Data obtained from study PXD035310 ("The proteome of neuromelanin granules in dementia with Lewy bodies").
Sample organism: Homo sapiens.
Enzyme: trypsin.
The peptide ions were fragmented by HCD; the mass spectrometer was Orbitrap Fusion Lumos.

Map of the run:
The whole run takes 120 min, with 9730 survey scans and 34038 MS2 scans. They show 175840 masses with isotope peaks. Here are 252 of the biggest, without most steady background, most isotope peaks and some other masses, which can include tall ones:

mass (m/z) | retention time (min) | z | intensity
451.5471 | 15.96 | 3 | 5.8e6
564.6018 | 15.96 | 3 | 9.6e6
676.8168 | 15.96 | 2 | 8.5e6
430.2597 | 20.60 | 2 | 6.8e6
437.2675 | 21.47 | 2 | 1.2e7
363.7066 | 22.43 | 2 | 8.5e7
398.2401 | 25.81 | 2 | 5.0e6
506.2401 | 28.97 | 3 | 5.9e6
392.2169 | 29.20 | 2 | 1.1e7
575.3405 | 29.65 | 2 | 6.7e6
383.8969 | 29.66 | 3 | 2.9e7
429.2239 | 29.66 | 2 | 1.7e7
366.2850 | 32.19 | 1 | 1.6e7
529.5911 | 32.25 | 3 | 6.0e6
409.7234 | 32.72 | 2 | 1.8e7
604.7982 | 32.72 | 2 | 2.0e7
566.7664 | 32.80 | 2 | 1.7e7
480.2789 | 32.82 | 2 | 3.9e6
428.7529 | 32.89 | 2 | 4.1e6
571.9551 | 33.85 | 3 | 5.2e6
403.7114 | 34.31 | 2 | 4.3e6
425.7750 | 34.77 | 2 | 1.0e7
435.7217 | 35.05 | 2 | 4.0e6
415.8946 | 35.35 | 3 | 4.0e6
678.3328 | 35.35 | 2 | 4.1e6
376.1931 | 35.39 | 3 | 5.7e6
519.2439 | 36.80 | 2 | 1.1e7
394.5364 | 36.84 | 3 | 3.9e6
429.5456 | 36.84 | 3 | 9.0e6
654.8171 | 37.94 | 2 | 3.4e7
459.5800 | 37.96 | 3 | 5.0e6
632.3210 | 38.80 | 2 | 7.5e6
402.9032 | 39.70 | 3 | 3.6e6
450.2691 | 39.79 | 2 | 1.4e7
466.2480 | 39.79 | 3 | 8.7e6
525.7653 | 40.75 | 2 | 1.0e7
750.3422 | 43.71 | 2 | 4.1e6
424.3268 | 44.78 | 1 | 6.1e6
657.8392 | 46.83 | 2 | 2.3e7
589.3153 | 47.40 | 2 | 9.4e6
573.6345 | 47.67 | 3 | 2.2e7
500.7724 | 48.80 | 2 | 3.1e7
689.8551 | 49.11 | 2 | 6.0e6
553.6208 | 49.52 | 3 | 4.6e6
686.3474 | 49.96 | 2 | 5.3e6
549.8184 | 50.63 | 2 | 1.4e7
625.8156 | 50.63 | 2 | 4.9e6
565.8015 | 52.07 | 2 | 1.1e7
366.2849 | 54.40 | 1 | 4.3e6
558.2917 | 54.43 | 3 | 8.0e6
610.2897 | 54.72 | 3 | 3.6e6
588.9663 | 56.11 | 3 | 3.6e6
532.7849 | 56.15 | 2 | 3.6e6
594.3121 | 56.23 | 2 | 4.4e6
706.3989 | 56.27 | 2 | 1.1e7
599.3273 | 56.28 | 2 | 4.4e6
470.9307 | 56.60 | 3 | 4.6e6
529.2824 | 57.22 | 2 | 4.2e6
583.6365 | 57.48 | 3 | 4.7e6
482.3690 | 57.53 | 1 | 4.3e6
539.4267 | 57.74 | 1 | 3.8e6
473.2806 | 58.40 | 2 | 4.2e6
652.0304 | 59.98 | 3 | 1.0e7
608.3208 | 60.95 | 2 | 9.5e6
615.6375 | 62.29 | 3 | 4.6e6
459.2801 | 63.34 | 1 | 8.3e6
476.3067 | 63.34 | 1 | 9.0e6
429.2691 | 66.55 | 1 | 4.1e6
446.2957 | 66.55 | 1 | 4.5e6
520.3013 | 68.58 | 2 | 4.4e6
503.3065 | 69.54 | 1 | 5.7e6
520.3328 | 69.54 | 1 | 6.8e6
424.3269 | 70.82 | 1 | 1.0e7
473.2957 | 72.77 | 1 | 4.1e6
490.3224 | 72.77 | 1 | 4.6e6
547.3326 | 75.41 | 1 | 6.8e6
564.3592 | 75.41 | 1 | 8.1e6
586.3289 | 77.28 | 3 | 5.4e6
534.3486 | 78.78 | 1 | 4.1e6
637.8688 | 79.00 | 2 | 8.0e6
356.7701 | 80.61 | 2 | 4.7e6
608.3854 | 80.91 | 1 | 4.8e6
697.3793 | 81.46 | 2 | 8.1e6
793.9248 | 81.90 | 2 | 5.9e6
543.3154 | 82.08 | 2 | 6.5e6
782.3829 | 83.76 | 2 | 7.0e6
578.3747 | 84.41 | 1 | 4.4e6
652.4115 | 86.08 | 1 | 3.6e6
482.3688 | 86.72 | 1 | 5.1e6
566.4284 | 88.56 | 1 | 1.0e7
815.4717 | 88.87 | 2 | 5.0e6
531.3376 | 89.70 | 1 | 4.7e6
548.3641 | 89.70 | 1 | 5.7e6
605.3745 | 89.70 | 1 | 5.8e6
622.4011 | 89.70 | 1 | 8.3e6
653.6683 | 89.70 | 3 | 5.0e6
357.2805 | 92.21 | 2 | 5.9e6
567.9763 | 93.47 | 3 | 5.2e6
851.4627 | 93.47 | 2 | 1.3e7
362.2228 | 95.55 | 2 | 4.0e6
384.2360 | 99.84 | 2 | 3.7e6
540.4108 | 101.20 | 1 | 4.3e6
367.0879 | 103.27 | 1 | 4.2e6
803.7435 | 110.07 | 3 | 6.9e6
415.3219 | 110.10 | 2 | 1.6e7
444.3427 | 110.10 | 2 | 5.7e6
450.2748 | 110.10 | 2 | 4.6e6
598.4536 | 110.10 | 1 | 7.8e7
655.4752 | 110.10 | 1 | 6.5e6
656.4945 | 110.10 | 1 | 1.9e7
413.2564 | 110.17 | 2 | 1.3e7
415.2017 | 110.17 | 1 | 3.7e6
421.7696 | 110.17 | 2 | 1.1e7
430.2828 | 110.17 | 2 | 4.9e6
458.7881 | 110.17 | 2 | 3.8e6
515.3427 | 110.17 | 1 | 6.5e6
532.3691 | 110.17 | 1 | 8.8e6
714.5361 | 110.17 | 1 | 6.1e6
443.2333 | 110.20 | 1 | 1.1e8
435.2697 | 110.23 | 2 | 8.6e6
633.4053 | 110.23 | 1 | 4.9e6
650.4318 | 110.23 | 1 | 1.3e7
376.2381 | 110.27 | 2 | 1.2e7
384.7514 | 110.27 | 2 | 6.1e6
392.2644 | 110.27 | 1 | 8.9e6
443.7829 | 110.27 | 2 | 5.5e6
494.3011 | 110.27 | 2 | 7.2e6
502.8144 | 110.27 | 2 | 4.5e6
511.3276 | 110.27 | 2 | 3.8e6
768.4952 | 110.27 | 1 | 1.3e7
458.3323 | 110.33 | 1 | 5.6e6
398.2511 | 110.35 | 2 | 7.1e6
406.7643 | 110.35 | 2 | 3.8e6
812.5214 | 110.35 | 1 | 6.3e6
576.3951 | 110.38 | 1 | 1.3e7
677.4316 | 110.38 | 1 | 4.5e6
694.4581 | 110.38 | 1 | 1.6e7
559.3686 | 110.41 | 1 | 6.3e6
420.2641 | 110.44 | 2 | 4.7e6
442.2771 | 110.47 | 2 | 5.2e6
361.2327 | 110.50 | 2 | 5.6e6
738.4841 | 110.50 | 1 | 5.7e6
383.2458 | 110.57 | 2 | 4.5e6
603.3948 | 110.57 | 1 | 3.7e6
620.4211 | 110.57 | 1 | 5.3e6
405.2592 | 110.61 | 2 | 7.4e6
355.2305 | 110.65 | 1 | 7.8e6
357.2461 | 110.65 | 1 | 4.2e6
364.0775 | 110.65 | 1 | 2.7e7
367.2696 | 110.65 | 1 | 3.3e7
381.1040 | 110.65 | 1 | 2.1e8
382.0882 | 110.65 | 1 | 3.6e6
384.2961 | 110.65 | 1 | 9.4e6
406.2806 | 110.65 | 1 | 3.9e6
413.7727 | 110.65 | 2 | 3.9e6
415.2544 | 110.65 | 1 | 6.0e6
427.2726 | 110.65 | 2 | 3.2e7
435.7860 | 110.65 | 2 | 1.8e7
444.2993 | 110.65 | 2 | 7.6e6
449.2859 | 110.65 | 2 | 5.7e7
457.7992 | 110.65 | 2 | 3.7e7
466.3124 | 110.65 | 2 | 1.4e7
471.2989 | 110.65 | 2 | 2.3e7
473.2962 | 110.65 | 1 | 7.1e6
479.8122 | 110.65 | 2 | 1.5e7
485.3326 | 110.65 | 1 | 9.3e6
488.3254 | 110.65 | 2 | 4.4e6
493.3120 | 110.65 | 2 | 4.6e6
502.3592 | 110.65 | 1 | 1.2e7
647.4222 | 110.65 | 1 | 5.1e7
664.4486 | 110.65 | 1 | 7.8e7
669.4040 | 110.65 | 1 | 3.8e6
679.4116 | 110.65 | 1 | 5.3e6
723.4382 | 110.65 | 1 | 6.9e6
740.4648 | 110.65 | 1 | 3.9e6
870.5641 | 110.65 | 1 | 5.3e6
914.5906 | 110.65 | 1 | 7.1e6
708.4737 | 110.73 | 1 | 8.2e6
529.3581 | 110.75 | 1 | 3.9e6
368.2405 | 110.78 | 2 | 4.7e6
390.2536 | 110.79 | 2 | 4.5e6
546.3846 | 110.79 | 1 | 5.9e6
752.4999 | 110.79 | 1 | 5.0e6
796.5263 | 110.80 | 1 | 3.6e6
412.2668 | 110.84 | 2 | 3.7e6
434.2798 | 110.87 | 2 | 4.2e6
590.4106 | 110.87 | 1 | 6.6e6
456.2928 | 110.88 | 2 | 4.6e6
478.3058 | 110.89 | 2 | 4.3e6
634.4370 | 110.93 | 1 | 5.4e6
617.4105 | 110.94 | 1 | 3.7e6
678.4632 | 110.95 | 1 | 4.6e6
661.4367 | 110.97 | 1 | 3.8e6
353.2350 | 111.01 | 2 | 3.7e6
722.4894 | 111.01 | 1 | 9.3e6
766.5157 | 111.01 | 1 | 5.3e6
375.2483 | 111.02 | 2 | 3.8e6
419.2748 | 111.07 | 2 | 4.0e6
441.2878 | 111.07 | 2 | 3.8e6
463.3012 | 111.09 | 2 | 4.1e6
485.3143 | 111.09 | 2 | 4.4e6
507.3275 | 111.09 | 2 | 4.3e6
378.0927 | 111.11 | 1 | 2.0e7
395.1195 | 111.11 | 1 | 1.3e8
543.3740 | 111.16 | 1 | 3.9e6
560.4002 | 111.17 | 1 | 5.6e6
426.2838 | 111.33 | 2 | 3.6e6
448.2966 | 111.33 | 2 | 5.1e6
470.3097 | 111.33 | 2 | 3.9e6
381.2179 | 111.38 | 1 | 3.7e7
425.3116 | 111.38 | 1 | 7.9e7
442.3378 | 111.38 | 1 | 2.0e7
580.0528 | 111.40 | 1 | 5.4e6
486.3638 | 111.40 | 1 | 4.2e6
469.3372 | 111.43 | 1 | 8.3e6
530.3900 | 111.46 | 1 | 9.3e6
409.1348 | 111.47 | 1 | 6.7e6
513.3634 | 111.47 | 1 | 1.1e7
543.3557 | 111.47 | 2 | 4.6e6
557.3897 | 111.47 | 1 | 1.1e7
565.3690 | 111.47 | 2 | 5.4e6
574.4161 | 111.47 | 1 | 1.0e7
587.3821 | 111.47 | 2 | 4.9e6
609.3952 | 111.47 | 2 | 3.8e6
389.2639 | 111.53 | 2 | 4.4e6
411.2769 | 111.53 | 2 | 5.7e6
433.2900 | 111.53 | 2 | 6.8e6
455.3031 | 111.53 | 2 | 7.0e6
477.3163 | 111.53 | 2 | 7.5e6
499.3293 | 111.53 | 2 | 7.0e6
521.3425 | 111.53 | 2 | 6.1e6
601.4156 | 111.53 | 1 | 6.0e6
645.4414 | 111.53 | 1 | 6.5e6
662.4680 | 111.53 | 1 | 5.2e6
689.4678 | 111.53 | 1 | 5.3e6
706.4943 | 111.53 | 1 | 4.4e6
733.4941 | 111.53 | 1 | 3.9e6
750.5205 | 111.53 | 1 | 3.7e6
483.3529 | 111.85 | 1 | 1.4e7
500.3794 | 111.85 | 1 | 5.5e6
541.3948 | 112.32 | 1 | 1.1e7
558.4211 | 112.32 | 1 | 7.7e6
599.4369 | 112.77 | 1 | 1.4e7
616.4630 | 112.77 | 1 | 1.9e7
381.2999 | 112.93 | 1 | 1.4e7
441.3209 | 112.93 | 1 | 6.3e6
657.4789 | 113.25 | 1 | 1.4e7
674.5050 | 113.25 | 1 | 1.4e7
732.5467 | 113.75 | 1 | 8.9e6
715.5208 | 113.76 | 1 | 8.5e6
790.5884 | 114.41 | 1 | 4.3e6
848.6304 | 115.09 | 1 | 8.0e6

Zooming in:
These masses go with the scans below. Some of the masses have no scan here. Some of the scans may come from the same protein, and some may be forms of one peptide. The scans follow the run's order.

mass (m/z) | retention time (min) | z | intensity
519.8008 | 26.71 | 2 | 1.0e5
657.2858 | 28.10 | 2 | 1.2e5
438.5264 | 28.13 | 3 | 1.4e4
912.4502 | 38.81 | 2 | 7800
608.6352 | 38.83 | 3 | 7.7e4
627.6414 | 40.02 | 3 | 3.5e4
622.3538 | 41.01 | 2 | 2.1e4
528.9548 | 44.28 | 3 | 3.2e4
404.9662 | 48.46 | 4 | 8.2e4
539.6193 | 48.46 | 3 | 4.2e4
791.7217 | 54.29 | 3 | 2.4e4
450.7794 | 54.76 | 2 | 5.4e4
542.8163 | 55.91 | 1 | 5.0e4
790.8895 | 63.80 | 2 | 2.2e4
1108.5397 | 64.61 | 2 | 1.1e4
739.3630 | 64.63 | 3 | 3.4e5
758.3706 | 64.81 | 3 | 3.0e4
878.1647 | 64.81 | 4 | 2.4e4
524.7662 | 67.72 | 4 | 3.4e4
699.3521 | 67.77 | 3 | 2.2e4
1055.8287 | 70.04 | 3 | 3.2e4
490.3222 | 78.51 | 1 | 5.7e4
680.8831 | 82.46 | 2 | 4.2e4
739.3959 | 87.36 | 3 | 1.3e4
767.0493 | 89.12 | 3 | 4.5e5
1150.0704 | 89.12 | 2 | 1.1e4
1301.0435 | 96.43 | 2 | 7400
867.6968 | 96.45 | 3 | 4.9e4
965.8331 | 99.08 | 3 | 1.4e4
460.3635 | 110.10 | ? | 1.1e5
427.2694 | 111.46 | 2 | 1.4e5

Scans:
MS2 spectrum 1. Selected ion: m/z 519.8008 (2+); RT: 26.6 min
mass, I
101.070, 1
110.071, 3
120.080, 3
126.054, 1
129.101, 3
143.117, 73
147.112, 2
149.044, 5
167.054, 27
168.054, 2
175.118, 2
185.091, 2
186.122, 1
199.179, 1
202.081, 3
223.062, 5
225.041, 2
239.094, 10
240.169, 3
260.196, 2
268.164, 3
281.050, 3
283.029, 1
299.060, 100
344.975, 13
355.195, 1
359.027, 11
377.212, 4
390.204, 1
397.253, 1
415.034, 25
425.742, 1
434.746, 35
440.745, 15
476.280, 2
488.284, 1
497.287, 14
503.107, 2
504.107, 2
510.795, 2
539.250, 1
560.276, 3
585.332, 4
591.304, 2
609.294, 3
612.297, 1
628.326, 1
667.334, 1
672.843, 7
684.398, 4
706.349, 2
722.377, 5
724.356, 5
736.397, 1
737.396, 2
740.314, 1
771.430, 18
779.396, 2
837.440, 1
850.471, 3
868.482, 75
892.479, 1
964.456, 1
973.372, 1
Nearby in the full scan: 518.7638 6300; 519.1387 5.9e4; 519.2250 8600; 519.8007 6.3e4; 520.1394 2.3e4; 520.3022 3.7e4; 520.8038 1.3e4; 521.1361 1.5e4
Putative peptide: (+57.02)-IPSVSTHIK
Confidence: 85%
Other candidates: another sequence or form 15%
Source protein: Neurofilament heavy polypeptide (NEFH, P12036)
Fragment matches: [(147.11, "y1"), (260.20, "y2"), (397.25, "y3"), (585.33, "y5"), (684.40, "y6"), (771.43, "y7"), (868.48, "y8"), (434.75, "y8++"), (268.16, "b2"), (355.20, "b3"), (779.40, "b7"), (390.20, "b7++"), (892.48, "b8"), (129.10, "y1-H2O"), (377.21, "y7-H2O++"), (850.47, "y8-H2O"), (425.74, "y8-H2O++"), (143.12, "a1"), (240.17, "a2"), (510.80, "parent-H2O++"), (185.09, "internal-PS"), (609.29, "internal-PSVSTH"), (110.07, "immonium H")]

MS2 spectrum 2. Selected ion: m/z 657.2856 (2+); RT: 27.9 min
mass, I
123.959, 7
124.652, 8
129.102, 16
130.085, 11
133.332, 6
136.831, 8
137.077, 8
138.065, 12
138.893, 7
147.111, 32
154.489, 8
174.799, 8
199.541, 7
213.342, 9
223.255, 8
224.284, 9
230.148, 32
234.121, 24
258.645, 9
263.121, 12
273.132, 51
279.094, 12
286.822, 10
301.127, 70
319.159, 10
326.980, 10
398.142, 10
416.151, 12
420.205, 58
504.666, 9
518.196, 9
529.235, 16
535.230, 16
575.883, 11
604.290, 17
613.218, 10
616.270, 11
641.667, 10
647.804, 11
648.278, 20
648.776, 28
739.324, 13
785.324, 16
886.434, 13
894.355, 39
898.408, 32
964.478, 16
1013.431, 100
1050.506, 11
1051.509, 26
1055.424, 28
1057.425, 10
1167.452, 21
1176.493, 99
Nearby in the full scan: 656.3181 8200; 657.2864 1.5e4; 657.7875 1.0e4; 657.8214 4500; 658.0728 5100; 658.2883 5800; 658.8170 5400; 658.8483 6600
Putative peptide: HYDLSYDTGDK
Confidence: 99%
Source protein: Glutamate decarboxylase 2 (GAD2, Q05329)
Fragment matches: [(147.11, "y1"), (319.16, "y3"), (420.21, "y4"), (535.23, "y5"), (785.32, "y7"), (898.41, "y8"), (1013.43, "y9"), (1176.49, "y10"), (301.13, "b2"), (416.15, "b3"), (529.24, "b4"), (616.27, "b5"), (894.36, "b7"), (1167.45, "b10"), (129.10, "y1-H2O"), (130.09, "y1-NH3"), (398.14, "b3-H2O"), (273.13, "a2"), (648.28, "parent-H2O++"), (279.09, "internal-YD"), (648.78, "parent-H2O++ 13C")]

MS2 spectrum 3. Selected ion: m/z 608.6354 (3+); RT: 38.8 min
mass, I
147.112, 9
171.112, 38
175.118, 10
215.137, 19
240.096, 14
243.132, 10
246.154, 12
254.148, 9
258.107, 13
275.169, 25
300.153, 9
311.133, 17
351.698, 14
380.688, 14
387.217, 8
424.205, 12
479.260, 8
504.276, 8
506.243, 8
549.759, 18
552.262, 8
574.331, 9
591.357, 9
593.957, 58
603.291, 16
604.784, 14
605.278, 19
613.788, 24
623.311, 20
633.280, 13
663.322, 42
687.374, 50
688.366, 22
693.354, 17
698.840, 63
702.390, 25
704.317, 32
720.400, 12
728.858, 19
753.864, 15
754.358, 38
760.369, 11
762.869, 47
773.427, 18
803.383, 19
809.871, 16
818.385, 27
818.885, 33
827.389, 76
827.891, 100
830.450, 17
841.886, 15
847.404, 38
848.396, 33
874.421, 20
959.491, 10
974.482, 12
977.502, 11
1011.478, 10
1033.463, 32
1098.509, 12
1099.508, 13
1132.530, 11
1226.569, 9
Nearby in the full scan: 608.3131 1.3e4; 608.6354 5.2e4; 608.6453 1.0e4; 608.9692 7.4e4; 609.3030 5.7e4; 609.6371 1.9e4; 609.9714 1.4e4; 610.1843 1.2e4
Putative peptide: GIEQAVQSHAVAEEEAR
Confidence: 99%
Source protein: MICOS complex subunit MIC60 (IMMT, Q16891)
Fragment matches: [(175.12, "y1"), (246.15, "y2"), (633.28, "y5"), (704.32, "y6"), (803.38, "y7"), (874.42, "y8"), (1011.48, "y9"), (506.24, "y9++"), (1098.51, "y10"), (549.76, "y10++"), (1226.57, "y11"), (613.79, "y11++"), (663.32, "y12++"), (698.84, "y13++"), (762.87, "y14++"), (827.39, "y15++"), (171.11, "b2"), (300.15, "b3"), (604.78, "y11-H2O++"), (605.28, "y11-NH3++"), (753.86, "y14-H2O++"), (754.36, "y14-NH3++"), (818.39, "y15-H2O++"), (240.10, "internal-EQ-H2O"), (258.11, "internal-EQ"), (818.89, "y15-H2O++ 13C"), (827.89, "y15++ 13C"), (1099.51, "y10 13C")]
Apparently also in the isolation window: EIVHIQAGQC(+57.02)GNQIGAK, 3+, precursor 608.31. Ions: y1 147.11, b2 243.13, y3 275.17, b4 479.26, y7 687.37, b6 720.40, y8 847.40

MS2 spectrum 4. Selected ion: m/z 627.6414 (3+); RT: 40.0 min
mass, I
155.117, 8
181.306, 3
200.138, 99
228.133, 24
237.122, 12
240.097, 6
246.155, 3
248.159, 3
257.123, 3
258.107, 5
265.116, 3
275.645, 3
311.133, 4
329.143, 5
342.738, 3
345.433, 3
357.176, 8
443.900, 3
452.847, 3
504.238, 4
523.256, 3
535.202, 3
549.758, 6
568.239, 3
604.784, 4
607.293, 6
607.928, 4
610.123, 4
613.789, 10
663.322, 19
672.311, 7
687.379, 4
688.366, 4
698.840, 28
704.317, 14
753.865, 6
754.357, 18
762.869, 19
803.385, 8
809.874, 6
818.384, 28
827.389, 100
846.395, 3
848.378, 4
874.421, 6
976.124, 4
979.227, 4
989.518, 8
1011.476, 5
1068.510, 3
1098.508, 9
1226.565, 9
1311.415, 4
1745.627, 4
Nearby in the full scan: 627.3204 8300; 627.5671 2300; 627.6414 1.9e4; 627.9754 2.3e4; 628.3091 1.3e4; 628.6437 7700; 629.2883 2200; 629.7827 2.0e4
Relative to scan 3, this peptide measures about 57.02 Da heavier. Recurring here: that scan's y10, y10++, y11, y11++, y12++, y13++, y14++ and y15++. Shifted by that mass: scan 3's b2 to 228.13, b3 to 357.18.
Putative peptide: (+57.02)-GIEQAVQSHAVAEEEAR
Confidence: 55%
Other candidates: another sequence or form 45%
Source protein: MICOS complex subunit MIC60 (IMMT, Q16891), if the peptide is right
Fragment matches: [(246.16, "y2"), (504.24, "y4"), (704.32, "y6"), (803.39, "y7"), (874.42, "y8"), (1011.48, "y9"), (1098.51, "y10"), (549.76, "y10++"), (1226.57, "y11"), (613.79, "y11++"), (663.32, "y12++"), (698.84, "y13++"), (762.87, "y14++"), (827.39, "y15++"), (228.13, "b2"), (357.18, "b3"), (753.87, "b14++"), (818.38, "b15++"), (604.78, "y11-H2O++"), (754.36, "y14-NH3++"), (200.14, "a2"), (240.10, "internal-EQ-H2O"), (258.11, "internal-EQ"), (311.13, "internal-EQA-H2O"), (329.14, "internal-EQA")]

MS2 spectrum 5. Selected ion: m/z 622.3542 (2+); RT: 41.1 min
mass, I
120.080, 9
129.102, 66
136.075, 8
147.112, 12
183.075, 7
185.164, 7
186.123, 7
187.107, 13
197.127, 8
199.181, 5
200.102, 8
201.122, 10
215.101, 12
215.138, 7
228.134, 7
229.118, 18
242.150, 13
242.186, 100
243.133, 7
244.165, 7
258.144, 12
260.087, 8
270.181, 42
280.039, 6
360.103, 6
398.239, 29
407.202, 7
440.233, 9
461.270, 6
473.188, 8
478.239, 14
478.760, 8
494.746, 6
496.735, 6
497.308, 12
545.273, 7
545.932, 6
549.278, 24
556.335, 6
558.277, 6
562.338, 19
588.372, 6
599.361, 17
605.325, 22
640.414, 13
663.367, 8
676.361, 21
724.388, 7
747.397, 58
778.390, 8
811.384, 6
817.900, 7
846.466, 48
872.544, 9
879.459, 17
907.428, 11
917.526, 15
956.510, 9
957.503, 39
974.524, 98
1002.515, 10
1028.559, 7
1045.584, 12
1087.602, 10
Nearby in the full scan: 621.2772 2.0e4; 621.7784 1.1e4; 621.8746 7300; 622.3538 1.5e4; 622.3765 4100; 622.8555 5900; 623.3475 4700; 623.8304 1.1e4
Putative peptide: (+57.02)-VIQVAAGSSNLK
Confidence: 75%
Other candidates: another sequence or form 25%
Source protein: Aldehyde dehydrogenase, mitochondrial (ALDH2, P05091), if the peptide is right
Fragment matches: [(147.11, "y1"), (461.27, "y4"), (605.33, "y6"), (676.36, "y7"), (747.40, "y8"), (846.47, "y9"), (974.52, "y10"), (1087.60, "y11"), (270.18, "b2"), (398.24, "b3"), (497.31, "b4"), (956.51, "y10-H2O"), (957.50, "y10-NH3"), (478.76, "y10-H2O++"), (129.10, "a1"), (242.19, "a2"), (200.10, "internal-AAG"), (228.13, "internal-QV"), (242.15, "internal-IQ")]

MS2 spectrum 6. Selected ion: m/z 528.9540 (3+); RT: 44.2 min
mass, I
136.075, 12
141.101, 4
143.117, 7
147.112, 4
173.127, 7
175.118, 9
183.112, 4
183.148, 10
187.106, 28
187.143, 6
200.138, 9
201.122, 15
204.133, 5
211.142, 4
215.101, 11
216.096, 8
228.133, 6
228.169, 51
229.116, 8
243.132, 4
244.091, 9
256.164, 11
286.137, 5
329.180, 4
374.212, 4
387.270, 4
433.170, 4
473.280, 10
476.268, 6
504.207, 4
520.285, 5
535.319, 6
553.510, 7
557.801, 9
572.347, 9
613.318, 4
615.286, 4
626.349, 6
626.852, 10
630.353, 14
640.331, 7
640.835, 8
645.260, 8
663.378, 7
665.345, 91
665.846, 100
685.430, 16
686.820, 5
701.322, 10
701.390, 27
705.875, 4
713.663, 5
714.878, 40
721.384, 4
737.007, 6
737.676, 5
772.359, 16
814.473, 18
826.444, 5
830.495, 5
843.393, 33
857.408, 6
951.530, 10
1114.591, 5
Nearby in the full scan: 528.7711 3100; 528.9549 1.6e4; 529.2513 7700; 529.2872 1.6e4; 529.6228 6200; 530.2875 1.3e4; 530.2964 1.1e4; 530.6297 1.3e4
Putative peptide: (+57.02)-VVSQYHELVVQAR
Confidence: 80%
Other candidates: another sequence or form 20%
Source protein: MICOS complex subunit MIC60 (IMMT, Q16891), if the peptide is right
Fragment matches: [(175.12, "y1"), (374.21, "y3"), (473.28, "y4"), (572.35, "y5"), (685.43, "y6"), (814.47, "y7"), (951.53, "y8"), (476.27, "y8++"), (1114.59, "y9"), (557.80, "y9++"), (665.35, "y11++"), (714.88, "y12++"), (256.16, "b2"), (705.88, "b12++"), (613.32, "y10-NH3++"), (228.17, "a2"), (136.08, "immonium Y"), (665.85, "y11++ 13C")]

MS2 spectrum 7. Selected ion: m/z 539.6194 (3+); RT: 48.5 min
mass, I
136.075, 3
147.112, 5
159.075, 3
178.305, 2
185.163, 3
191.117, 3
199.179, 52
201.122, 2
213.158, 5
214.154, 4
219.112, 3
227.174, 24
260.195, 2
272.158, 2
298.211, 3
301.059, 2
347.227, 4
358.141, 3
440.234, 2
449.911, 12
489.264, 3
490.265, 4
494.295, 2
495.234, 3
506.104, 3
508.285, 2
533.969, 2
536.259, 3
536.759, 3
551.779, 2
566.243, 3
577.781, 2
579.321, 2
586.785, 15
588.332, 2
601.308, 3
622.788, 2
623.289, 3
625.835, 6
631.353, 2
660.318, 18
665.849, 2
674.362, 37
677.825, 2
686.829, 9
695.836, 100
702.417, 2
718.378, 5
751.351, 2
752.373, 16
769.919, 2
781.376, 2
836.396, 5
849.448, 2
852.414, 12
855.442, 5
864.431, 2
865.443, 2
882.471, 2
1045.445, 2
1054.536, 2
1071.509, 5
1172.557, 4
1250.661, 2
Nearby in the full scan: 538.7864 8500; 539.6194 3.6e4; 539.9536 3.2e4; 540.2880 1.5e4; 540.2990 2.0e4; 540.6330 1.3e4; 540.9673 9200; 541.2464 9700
Putative peptide: LIAFTSEHSHFSLK
Confidence: 99%
Source protein: Glutamate decarboxylase 2 (GAD2, Q05329)
Fragment matches: [(147.11, "y1"), (260.20, "y2"), (347.23, "y3"), (494.30, "y4"), (631.35, "y5"), (718.38, "y6"), (855.44, "y7"), (1071.51, "y9"), (536.26, "y9++"), (1172.56, "y10"), (586.79, "y10++"), (660.32, "y11++"), (695.84, "y12++"), (752.37, "y13++"), (227.17, "b2"), (298.21, "b3"), (577.78, "y10-H2O++"), (686.83, "y12-H2O++"), (199.18, "a2"), (191.12, "internal-AF-CO"), (201.12, "internal-SL"), (219.11, "internal-AF"), (536.76, "y9++ 13C")]

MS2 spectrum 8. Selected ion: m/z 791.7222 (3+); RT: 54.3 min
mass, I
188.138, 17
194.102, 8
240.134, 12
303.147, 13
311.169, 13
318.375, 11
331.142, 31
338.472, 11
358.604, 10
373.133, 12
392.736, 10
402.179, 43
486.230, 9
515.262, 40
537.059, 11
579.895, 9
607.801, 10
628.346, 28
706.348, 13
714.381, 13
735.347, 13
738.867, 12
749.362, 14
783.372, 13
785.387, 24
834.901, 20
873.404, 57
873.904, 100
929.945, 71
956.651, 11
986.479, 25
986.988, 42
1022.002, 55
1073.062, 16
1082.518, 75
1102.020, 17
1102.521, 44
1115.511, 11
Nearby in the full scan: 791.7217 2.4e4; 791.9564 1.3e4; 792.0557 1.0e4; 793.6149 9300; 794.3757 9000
Putative peptide: (+57.02)-LC(+57.02)ALLYGDAEKPAESGGSQPPR
Confidence: 35%
Other candidates: another sequence or form 65%
Source protein: Glutamate decarboxylase 2 (GAD2, Q05329), if the peptide is right
Fragment matches: [(785.39, "y8"), (1082.52, "y11"), (873.40, "y17++"), (929.95, "y18++"), (986.48, "y19++"), (1022.00, "y20++"), (1102.02, "y21++"), (331.14, "b2"), (402.18, "b3"), (515.26, "b4"), (628.35, "b5"), (303.15, "a2"), (373.13, "internal-GDAE"), (873.90, "y17++ 13C"), (986.99, "y19++ 13C"), (1102.52, "y21++ 13C")]

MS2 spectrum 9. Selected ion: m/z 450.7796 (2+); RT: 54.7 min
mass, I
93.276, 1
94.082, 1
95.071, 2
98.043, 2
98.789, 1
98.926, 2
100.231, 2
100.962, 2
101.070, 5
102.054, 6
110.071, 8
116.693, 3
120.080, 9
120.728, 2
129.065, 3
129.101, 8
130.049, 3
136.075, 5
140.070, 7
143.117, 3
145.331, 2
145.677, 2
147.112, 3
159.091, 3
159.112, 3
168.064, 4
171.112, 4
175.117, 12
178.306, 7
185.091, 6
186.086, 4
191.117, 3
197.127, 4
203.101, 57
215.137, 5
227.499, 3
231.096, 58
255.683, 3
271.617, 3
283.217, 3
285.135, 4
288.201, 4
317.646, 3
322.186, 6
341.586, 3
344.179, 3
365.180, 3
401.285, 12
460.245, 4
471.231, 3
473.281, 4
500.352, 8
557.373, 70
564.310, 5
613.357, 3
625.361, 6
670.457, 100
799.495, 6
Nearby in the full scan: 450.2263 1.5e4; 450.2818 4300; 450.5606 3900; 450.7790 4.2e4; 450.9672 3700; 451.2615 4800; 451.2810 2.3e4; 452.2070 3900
Putative peptide: TEIGVLLR
Confidence: 99%
Source protein: Calcium/calmodulin-dependent protein kinase type IV (CAMK4, Q16566)
Fragment matches: [(175.12, "y1"), (288.20, "y2"), (401.29, "y3"), (500.35, "y4"), (557.37, "y5"), (670.46, "y6"), (799.50, "y7"), (231.10, "b2"), (344.18, "b3"), (613.36, "b6"), (203.10, "a2"), (143.12, "internal-IG-CO"), (171.11, "internal-IG"), (102.05, "immonium E")]

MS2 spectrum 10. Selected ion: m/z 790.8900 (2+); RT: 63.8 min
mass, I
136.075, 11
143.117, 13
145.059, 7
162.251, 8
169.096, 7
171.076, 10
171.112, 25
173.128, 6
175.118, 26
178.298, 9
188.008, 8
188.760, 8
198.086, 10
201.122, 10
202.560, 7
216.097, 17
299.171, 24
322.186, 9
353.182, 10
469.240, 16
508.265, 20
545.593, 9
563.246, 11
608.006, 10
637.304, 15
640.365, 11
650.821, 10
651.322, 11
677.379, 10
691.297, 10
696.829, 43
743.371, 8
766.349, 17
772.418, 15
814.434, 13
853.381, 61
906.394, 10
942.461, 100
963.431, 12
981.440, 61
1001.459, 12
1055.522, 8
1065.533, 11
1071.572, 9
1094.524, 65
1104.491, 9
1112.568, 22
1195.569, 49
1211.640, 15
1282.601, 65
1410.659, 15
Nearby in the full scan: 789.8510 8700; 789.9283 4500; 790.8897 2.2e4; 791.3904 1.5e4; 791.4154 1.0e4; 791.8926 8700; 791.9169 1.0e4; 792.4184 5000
Putative peptide: AVQSTLQSEEWFR
Confidence: 99%
Source protein: Neurofilament heavy polypeptide (NEFH, P12036)
Fragment matches: [(175.12, "y1"), (322.19, "y2"), (508.27, "y3"), (637.30, "y4"), (766.35, "y5"), (853.38, "y6"), (981.44, "y7"), (1094.52, "y8"), (1195.57, "y9"), (1282.60, "y10"), (1410.66, "y11"), (171.11, "b2"), (299.17, "b3"), (963.43, "y7-H2O"), (696.83, "y11-H2O++"), (469.24, "b5-H2O"), (143.12, "a2"), (198.09, "internal-QS-H2O"), (216.10, "internal-QS")]

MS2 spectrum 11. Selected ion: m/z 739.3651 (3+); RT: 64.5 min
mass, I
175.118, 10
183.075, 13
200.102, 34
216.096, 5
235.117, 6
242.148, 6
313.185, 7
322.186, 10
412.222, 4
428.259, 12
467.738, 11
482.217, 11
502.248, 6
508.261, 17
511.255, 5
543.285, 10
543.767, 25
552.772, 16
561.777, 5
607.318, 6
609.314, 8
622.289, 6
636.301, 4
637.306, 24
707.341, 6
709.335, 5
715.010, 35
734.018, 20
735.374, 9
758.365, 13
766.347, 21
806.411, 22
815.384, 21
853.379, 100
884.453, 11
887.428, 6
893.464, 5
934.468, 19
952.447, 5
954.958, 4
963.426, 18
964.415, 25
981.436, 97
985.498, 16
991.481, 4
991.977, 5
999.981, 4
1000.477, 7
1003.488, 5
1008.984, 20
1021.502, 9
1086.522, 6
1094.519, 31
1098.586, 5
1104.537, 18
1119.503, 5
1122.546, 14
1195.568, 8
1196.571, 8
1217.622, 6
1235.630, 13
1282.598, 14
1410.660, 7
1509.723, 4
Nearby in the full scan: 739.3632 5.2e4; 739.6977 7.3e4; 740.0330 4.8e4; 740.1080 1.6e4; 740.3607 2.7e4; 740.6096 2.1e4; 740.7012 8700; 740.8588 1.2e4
Against scan 10, the neutral mass is about 635.31 Da heavier. Recurring here: that scan's y4, y5, y6, y7, y8, y9, y10 and y11. Shifted by that mass: that scan's b2 to 806.41 (b8 here), b3 to 934.47 (b9 here).
Putative peptide: AQLEGHAVQSTLQSEEWFR
Confidence: 99%
Source protein: Neurofilament heavy polypeptide (NEFH, P12036)
Fragment matches: [(175.12, "y1"), (322.19, "y2"), (508.26, "y3"), (637.31, "y4"), (766.35, "y5"), (853.38, "y6"), (981.44, "y7"), (1094.52, "y8"), (1195.57, "y9"), (1282.60, "y10"), (1410.66, "y11"), (1509.72, "y12"), (952.45, "y16++"), (1008.98, "y17++"), (200.10, "b2"), (313.19, "b3"), (636.30, "b6"), (707.34, "b7"), (806.41, "b8"), (934.47, "b9"), (467.74, "b9++"), (1021.50, "b10"), (511.26, "b10++"), (1122.55, "b11"), (561.78, "b11++"), (1235.63, "b12"), (963.43, "y7-H2O"), (964.42, "y7-NH3"), (999.98, "y17-H2O++"), (1000.48, "y17-NH3++"), (183.08, "b2-NH3"), (482.22, "b5-NH3"), (1003.49, "b10-H2O"), (502.25, "b10-H2O++"), (1104.54, "b11-H2O"), (552.77, "b11-H2O++"), (1217.62, "b12-H2O"), (609.31, "b12-H2O++"), (216.10, "internal-QS"), (242.15, "internal-QL"), (1196.57, "y9 13C")]

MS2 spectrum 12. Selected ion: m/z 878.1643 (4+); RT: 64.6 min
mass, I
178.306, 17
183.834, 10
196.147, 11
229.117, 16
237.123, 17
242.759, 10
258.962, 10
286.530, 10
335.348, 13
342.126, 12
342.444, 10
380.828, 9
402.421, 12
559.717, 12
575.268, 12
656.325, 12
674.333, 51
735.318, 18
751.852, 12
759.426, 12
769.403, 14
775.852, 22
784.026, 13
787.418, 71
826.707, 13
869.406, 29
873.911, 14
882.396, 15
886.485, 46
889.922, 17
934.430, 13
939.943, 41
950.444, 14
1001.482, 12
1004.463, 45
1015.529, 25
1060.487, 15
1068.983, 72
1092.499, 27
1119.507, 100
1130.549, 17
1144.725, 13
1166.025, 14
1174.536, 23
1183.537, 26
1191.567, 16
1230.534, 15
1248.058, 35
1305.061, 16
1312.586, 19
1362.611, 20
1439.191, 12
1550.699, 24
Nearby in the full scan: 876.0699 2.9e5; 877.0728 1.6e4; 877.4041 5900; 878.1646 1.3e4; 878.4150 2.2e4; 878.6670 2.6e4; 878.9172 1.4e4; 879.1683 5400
Putative peptide: SEKETVIVEEQTEETQVTEEVTEEEEKEAK
Confidence: 90%
Source protein: Neurofilament heavy polypeptide (NEFH, P12036)
Fragment matches: [(1092.50, "y9"), (1191.57, "y10"), (1550.70, "y13"), (775.85, "y13++"), (939.94, "y16++"), (1004.46, "y17++"), (1068.98, "y18++"), (1119.51, "y19++"), (1183.54, "y20++"), (1248.06, "y21++"), (1312.59, "y22++"), (575.27, "b5"), (674.33, "b6"), (787.42, "b7"), (886.49, "b8"), (1015.53, "b9"), (1174.54, "y10-NH3"), (656.33, "b6-H2O"), (769.40, "b7-H2O"), (759.43, "a7"), (873.91, "parent-NH3++++"), (229.12, "internal-VE")]

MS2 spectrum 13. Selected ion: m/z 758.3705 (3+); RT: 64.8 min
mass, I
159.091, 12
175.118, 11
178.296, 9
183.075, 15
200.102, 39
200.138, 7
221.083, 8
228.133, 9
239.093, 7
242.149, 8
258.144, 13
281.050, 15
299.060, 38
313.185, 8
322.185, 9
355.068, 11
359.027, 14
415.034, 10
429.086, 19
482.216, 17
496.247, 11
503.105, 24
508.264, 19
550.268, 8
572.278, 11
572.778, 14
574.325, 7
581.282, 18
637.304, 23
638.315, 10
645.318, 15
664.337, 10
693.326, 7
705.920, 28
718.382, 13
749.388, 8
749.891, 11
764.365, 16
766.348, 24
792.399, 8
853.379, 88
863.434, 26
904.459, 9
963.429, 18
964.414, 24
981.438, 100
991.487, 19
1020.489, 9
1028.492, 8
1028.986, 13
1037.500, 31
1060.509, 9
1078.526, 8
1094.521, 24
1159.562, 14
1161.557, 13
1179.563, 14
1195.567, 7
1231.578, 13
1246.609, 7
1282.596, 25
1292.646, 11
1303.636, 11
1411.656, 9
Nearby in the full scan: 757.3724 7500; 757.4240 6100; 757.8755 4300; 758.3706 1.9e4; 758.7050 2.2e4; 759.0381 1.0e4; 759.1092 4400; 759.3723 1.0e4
Relative to scan 11, this peptide measures about 57.02 Da heavier. The peaks in common include scan 11's y3, y4, y5, y6, y7, y8, y9 and y10. Shifted by that mass, divided by the ion's charge: that scan's b6 to 693.33, b7 to 764.37, b8 to 863.43, b9 to 991.49, b9++ to 496.25.
Putative peptide: AQLEGH(+57.02)AVQSTLQSEEWFR
Confidence: 60%
Other candidates: AQLE(+57.02)GHAVQSTLQSEEWFR 15%; another sequence or form 25%
Source protein: Neurofilament heavy polypeptide (NEFH, P12036), if the peptide is right
Fragment matches (first sequence): [(175.12, "y1"), (322.19, "y2"), (508.26, "y3"), (637.30, "y4"), (766.35, "y5"), (853.38, "y6"), (981.44, "y7"), (1094.52, "y8"), (1195.57, "y9"), (1282.60, "y10"), (1037.50, "y17++"), (200.10, "b2"), (313.19, "b3"), (693.33, "b6"), (764.37, "b7"), (863.43, "b8"), (991.49, "b9"), (496.25, "b9++"), (1078.53, "b10"), (1179.56, "b11"), (1292.65, "b12"), (963.43, "y7-H2O"), (964.41, "y7-NH3"), (1028.49, "y17-H2O++"), (1028.99, "y17-NH3++"), (183.08, "b2-NH3"), (482.22, "b5-NH3"), (1060.51, "b10-H2O"), (1161.56, "b11-H2O"), (581.28, "b11-H2O++"), (638.32, "b12-NH3++"), (200.14, "internal-VQ-CO"), (228.13, "internal-VQ"), (242.15, "internal-QL"), (159.09, "immonium W")]

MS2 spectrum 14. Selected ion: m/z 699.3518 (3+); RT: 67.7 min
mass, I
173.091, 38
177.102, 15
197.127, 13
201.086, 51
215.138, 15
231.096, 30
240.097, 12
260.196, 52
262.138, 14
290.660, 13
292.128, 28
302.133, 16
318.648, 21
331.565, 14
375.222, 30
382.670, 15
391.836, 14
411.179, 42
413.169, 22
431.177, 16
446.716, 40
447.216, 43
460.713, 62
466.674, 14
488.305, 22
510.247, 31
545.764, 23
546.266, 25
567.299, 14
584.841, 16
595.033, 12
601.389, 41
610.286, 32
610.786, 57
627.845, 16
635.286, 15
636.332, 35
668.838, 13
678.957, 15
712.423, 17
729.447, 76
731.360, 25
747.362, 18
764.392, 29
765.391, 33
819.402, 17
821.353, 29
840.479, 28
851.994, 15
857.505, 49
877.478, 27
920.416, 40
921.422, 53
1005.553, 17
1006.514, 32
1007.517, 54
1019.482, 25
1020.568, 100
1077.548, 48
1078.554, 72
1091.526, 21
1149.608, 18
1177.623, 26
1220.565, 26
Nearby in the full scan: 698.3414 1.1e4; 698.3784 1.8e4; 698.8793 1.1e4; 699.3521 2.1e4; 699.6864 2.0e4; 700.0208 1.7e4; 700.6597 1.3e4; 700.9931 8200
Putative peptide: DRHPEEGVVAELQGFAVDK
Confidence: 99%
Source protein: CKLF-like MARVEL transmembrane domain-containing protein 5 (CMTM5, Q96DZ9)
Fragment matches: [(262.14, "y2"), (636.33, "y6"), (764.39, "y7"), (877.48, "y8"), (1006.51, "y9"), (1077.55, "y10"), (635.29, "b5"), (382.67, "b6++"), (821.35, "b7"), (411.18, "b7++"), (920.42, "b8"), (460.71, "b8++"), (1019.48, "b9"), (510.25, "b9++"), (545.76, "b10++"), (610.29, "b11++"), (747.36, "y7-NH3"), (546.27, "b10++ 13C")]

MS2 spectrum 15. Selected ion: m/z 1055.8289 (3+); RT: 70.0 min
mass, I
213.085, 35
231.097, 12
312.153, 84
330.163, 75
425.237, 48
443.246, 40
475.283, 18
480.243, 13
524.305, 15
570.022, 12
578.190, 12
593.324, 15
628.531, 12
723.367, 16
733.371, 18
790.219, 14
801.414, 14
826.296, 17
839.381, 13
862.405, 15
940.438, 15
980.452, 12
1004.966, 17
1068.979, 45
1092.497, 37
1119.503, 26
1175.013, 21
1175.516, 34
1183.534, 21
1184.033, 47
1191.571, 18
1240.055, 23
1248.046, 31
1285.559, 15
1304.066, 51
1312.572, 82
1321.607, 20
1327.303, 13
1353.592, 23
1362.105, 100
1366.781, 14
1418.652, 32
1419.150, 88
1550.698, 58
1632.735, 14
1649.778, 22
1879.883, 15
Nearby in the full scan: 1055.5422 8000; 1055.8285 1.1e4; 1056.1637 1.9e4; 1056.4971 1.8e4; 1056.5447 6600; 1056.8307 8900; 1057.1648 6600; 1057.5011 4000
Relative to scan 12, the neutral mass is about 344.16 Da lighter. Shared peaks include that scan's y9, y10, y13, y18++, y19++, y20++, y21++ and y22++. Moved by the same mass: that scan's b5 to 231.10 (b2 here), b6 to 330.16 (b3 here), b7 to 443.25 (b4 here).
Putative peptide: ETVIVEEQTEETQVTEEVTEEEEKEAK
Confidence: 99%
Source protein: Neurofilament heavy polypeptide (NEFH, P12036)
Fragment matches: [(475.28, "y4"), (733.37, "y6"), (862.41, "y7"), (1092.50, "y9"), (1191.57, "y10"), (1550.70, "y13"), (1649.78, "y14"), (1068.98, "y18++"), (1119.50, "y19++"), (1183.53, "y20++"), (1248.05, "y21++"), (1312.57, "y22++"), (1362.11, "y23++"), (1418.65, "y24++"), (231.10, "b2"), (330.16, "b3"), (443.25, "b4"), (1632.74, "y14-NH3"), (1175.01, "y20-NH3++"), (1304.07, "y22-NH3++"), (1353.59, "y23-NH3++"), (213.09, "b2-H2O"), (312.15, "b3-H2O"), (425.24, "b4-H2O"), (524.31, "b5-H2O"), (1175.52, "y20-NH3++ 13C"), (1184.03, "y20++ 13C"), (1419.15, "y24++ 13C")]

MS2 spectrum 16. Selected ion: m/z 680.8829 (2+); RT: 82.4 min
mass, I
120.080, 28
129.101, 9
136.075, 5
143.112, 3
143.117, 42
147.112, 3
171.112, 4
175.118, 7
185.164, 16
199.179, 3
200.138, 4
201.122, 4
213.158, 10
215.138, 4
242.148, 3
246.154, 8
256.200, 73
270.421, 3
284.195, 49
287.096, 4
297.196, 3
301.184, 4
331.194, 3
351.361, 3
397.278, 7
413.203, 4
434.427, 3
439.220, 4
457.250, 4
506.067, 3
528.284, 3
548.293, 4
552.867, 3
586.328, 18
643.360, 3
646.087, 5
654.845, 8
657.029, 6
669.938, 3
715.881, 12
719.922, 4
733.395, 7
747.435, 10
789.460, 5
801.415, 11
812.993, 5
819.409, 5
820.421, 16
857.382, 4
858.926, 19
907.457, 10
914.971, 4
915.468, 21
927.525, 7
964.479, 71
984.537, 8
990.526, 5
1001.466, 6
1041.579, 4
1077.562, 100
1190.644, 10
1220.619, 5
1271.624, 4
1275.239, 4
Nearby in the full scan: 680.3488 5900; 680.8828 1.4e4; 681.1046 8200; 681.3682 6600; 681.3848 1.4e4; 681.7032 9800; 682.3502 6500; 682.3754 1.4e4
Putative peptide: (+57.02)-ILIGSSFPLSGGR
Confidence: 80%
Other candidates: another sequence or form 20%
Source protein: Protein-arginine deiminase type-2 (PADI2, Q9Y2J8), if the peptide is right
Fragment matches: [(175.12, "y1"), (586.33, "y6"), (733.40, "y7"), (820.42, "y8"), (907.46, "y9"), (964.48, "y10"), (1077.56, "y11"), (1190.64, "y12"), (171.11, "b1"), (284.20, "b2"), (397.28, "b3"), (143.12, "a1"), (256.20, "a2"), (201.12, "internal-LS"), (120.08, "immonium F")]

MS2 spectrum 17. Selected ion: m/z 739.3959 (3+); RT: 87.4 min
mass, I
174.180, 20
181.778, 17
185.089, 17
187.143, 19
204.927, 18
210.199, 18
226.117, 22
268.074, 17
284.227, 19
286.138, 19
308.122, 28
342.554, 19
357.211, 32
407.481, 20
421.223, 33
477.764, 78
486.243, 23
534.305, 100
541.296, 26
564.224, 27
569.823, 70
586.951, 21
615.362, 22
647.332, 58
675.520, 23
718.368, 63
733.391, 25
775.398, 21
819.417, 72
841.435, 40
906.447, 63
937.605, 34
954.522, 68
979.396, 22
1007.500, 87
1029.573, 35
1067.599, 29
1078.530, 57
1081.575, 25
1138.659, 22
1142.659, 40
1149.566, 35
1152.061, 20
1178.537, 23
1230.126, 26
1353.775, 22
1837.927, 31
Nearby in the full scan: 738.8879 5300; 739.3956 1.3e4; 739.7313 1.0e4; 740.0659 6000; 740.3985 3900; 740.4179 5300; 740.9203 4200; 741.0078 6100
Putative peptide: (+57.02)-VKDELQALLAATSTAGSQDIK
Confidence: 10%
Other candidates: VK(+57.02)DELQALLAATSTAGSQDIK 10%; VKD(+57.02)ELQALLAATSTAGSQDIK 5%; VKDE(+57.02)LQALLAATSTAGSQDIK 5%; another sequence or form 70%
Source protein: Alpha-1-syntrophin (SNTA1, Q13424), if the peptide is right
Fragment matches (first sequence): [(647.33, "y6"), (718.37, "y7"), (819.42, "y8"), (906.45, "y9"), (1007.50, "y10"), (1078.53, "y11"), (1149.57, "y12"), (841.44, "b7"), (421.22, "b7++"), (954.52, "b8"), (477.76, "b8++"), (1067.60, "b9"), (534.31, "b9++"), (569.82, "b10++"), (357.21, "y3-H2O"), (733.39, "parent-H2O+++")]

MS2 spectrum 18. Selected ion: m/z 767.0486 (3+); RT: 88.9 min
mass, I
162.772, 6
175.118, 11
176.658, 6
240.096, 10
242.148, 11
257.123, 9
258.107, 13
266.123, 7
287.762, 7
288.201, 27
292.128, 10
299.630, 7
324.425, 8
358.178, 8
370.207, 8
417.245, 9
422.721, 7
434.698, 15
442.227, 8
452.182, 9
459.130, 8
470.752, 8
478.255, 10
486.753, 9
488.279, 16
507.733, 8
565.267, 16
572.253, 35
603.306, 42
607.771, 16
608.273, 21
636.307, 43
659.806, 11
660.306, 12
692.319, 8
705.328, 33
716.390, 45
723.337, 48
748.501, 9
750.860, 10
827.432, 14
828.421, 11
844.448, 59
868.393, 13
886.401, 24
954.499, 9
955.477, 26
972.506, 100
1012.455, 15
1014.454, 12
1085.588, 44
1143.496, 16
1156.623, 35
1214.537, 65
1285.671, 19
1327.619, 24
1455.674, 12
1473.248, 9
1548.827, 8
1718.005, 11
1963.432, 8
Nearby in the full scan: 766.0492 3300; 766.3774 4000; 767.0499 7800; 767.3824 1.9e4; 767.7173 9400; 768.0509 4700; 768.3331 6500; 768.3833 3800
Putative peptide: HQADIASYQEAIQQLDAELR
Confidence: 99%
Source protein: Neurofilament heavy polypeptide (NEFH, P12036)
Fragment matches: [(175.12, "y1"), (288.20, "y2"), (417.25, "y3"), (488.28, "y4"), (603.31, "y5"), (716.39, "y6"), (844.45, "y7"), (972.51, "y8"), (486.75, "y8++"), (1085.59, "y9"), (1156.62, "y10"), (1285.67, "y11"), (266.12, "b2"), (452.18, "b4"), (565.27, "b5"), (636.31, "b6"), (723.34, "b7"), (886.40, "b8"), (1014.45, "b9"), (507.73, "b9++"), (1143.50, "b10"), (572.25, "b10++"), (1214.54, "b11"), (607.77, "b11++"), (1327.62, "b12"), (1455.67, "b13"), (954.50, "y8-H2O"), (955.48, "y8-NH3"), (705.33, "b7-H2O"), (868.39, "b8-H2O"), (434.70, "b8-H2O++"), (240.10, "internal-QE-H2O"), (242.15, "internal-IQ"), (257.12, "internal-QQ"), (258.11, "internal-QE"), (292.13, "internal-YQ"), (370.21, "internal-IQQ"), (442.23, "internal-QEAI"), (608.27, "b11++ 13C")]

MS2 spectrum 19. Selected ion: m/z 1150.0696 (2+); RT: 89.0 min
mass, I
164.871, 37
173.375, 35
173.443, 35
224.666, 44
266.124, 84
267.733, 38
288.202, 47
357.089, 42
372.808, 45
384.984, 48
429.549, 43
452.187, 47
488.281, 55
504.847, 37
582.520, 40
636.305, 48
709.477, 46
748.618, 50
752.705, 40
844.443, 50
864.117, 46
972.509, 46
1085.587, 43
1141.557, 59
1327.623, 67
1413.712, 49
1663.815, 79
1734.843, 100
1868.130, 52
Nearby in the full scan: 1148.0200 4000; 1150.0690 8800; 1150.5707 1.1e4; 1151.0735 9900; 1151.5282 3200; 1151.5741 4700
Same neutral mass as scan 18, in a different charge state and at about the same time. Shared peaks include scan 18's b4, b6, b12, y2, y4, y7, y8 and y9.
Putative peptide: HQADIASYQEAIQQLDAELR
Confidence: 99%
Source protein: Neurofilament heavy polypeptide (NEFH, P12036)
Fragment matches: [(288.20, "y2"), (488.28, "y4"), (844.44, "y7"), (972.51, "y8"), (1085.59, "y9"), (1413.71, "y12"), (1663.82, "y14"), (1734.84, "y15"), (266.12, "b2"), (452.19, "b4"), (636.31, "b6"), (1327.62, "b12"), (1141.56, "parent-NH3++")]

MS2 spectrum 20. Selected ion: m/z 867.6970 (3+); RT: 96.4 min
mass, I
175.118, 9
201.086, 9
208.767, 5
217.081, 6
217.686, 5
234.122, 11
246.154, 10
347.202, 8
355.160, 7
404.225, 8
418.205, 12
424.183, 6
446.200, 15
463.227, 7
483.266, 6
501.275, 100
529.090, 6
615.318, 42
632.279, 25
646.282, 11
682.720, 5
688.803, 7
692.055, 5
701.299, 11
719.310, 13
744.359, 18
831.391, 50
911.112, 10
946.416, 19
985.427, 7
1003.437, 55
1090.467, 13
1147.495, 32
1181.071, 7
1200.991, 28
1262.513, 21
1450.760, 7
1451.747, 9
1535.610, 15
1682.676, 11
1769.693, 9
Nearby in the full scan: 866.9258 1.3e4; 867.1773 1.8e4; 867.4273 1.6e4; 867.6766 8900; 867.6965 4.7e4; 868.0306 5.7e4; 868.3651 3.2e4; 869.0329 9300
Putative peptide: (+42.01)-ASPGSGFWSFGSEDGSGDSENPGTAR
Confidence: 99%
Source protein: Glutamate decarboxylase 2 (GAD2, Q05329)
Fragment matches: [(175.12, "y1"), (246.15, "y2"), (347.20, "y3"), (404.23, "y4"), (501.28, "y5"), (615.32, "y6"), (744.36, "y7"), (831.39, "y8"), (946.42, "y9"), (1003.44, "y10"), (1090.47, "y11"), (1147.50, "y12"), (1262.51, "y13"), (1535.61, "y16"), (1682.68, "y17"), (1200.99, "y24++"), (201.09, "b2"), (355.16, "b4"), (646.28, "b7"), (483.27, "y5-H2O"), (985.43, "y10-H2O"), (424.18, "b5-H2O"), (217.08, "internal-SE"), (446.20, "internal-PGSGF"), (632.28, "internal-PGSGFW")]

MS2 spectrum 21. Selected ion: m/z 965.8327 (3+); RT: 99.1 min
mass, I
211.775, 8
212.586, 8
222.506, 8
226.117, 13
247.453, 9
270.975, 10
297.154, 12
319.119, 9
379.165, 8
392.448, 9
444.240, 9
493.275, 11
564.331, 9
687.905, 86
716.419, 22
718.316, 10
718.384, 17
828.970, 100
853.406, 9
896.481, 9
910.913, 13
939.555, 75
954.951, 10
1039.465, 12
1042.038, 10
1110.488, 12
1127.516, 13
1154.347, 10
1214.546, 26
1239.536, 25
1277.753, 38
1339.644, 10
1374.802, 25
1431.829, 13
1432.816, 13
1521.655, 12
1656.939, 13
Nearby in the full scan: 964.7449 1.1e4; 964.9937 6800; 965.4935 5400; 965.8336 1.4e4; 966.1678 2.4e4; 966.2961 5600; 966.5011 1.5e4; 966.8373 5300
Putative peptide: EQEPAQLN(+0.98)GAAEPGAGPPQLPEALLLQR
Confidence: 80%
Other candidates: another sequence or form 20%
Source protein: Alpha-1-syntrophin (SNTA1, Q13424), if the peptide is right
Fragment matches: [(939.56, "y8"), (1277.75, "y11"), (1374.80, "y12"), (687.91, "y12++"), (1431.83, "y13"), (716.42, "y13++"), (1656.94, "y16"), (828.97, "y16++"), (1039.47, "b10"), (1110.49, "b11"), (1239.54, "b12"), (1521.66, "b16"), (1042.04, "y21-NH3++"), (226.12, "internal-PQ"), (297.15, "internal-PAQ")]

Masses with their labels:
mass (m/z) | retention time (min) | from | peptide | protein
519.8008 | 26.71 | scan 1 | (+57.02)-IPSVSTHIK | NEFH
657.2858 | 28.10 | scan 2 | HYDLSYDTGDK | GAD2
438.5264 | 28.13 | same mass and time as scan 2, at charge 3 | HYDLSYDTGDK | GAD2
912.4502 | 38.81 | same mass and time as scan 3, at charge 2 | GIEQAVQSHAVAEEEAR | IMMT
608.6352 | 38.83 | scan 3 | GIEQAVQSHAVAEEEAR | IMMT
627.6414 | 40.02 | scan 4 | (+57.02)-GIEQAVQSHAVAEEEAR (uncertain) | IMMT, if the peptide is right
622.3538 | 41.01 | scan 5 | (+57.02)-VIQVAAGSSNLK (uncertain) | ALDH2, if the peptide is right
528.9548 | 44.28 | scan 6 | (+57.02)-VVSQYHELVVQAR (uncertain) | IMMT, if the peptide is right
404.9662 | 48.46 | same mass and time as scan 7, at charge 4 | LIAFTSEHSHFSLK | GAD2
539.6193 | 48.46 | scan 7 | LIAFTSEHSHFSLK | GAD2
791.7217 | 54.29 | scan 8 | (+57.02)-LC(+57.02)ALLYGDAEKPAESGGSQPPR (only a guess) | GAD2, if the peptide is right
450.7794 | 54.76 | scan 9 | TEIGVLLR | CAMK4
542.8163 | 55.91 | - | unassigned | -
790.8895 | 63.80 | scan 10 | AVQSTLQSEEWFR | NEFH
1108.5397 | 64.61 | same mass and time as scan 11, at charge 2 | AQLEGHAVQSTLQSEEWFR | NEFH
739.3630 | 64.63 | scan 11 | AQLEGHAVQSTLQSEEWFR | NEFH
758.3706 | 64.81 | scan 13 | AQLEGH(+57.02)AVQSTLQSEEWFR (uncertain) | NEFH, if the peptide is right
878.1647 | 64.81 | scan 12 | SEKETVIVEEQTEETQVTEEVTEEEEKEAK | NEFH
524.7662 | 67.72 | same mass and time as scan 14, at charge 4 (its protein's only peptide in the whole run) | DRHPEEGVVAELQGFAVDK | CMTM5 (rests on one peptide)
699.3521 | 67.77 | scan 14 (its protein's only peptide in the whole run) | DRHPEEGVVAELQGFAVDK | CMTM5 (rests on one peptide)
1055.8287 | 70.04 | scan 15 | ETVIVEEQTEETQVTEEVTEEEEKEAK | NEFH
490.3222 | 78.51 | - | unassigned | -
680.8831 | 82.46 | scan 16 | (+57.02)-ILIGSSFPLSGGR (uncertain) | PADI2, if the peptide is right
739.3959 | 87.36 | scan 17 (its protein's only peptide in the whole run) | (+57.02)-VKDELQALLAATSTAGSQDIK (only a guess) | SNTA1, if the peptide is right (rests on one peptide)
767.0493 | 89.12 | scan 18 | HQADIASYQEAIQQLDAELR | NEFH
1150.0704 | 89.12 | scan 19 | HQADIASYQEAIQQLDAELR | NEFH
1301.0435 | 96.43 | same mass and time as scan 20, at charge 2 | (+42.01)-ASPGSGFWSFGSEDGSGDSENPGTAR | GAD2
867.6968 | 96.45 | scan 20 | (+42.01)-ASPGSGFWSFGSEDGSGDSENPGTAR | GAD2
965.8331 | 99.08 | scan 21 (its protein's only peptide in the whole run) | EQEPAQLN(+0.98)GAAEPGAGPPQLPEALLLQR (uncertain) | SNTA1, if the peptide is right (rests on one peptide)
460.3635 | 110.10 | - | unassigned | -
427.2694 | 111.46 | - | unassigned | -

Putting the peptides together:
- Scans 1, 10, 11, 12, 15, 18 and 19: 6 peptides of Neurofilament heavy polypeptide (NEFH, P12036). These scans cover residues 276-294, 353-372, 429-437 and 450-479 of its 1020 residues. Scan 13 may belong here too.
- Scans 2, 7 and 20: 3 peptides of Glutamate decarboxylase 2 (GAD2, Q05329). These scans cover residues 2-27, 273-286 and 432-442 of its 585 residues. Scan 8 may belong here too.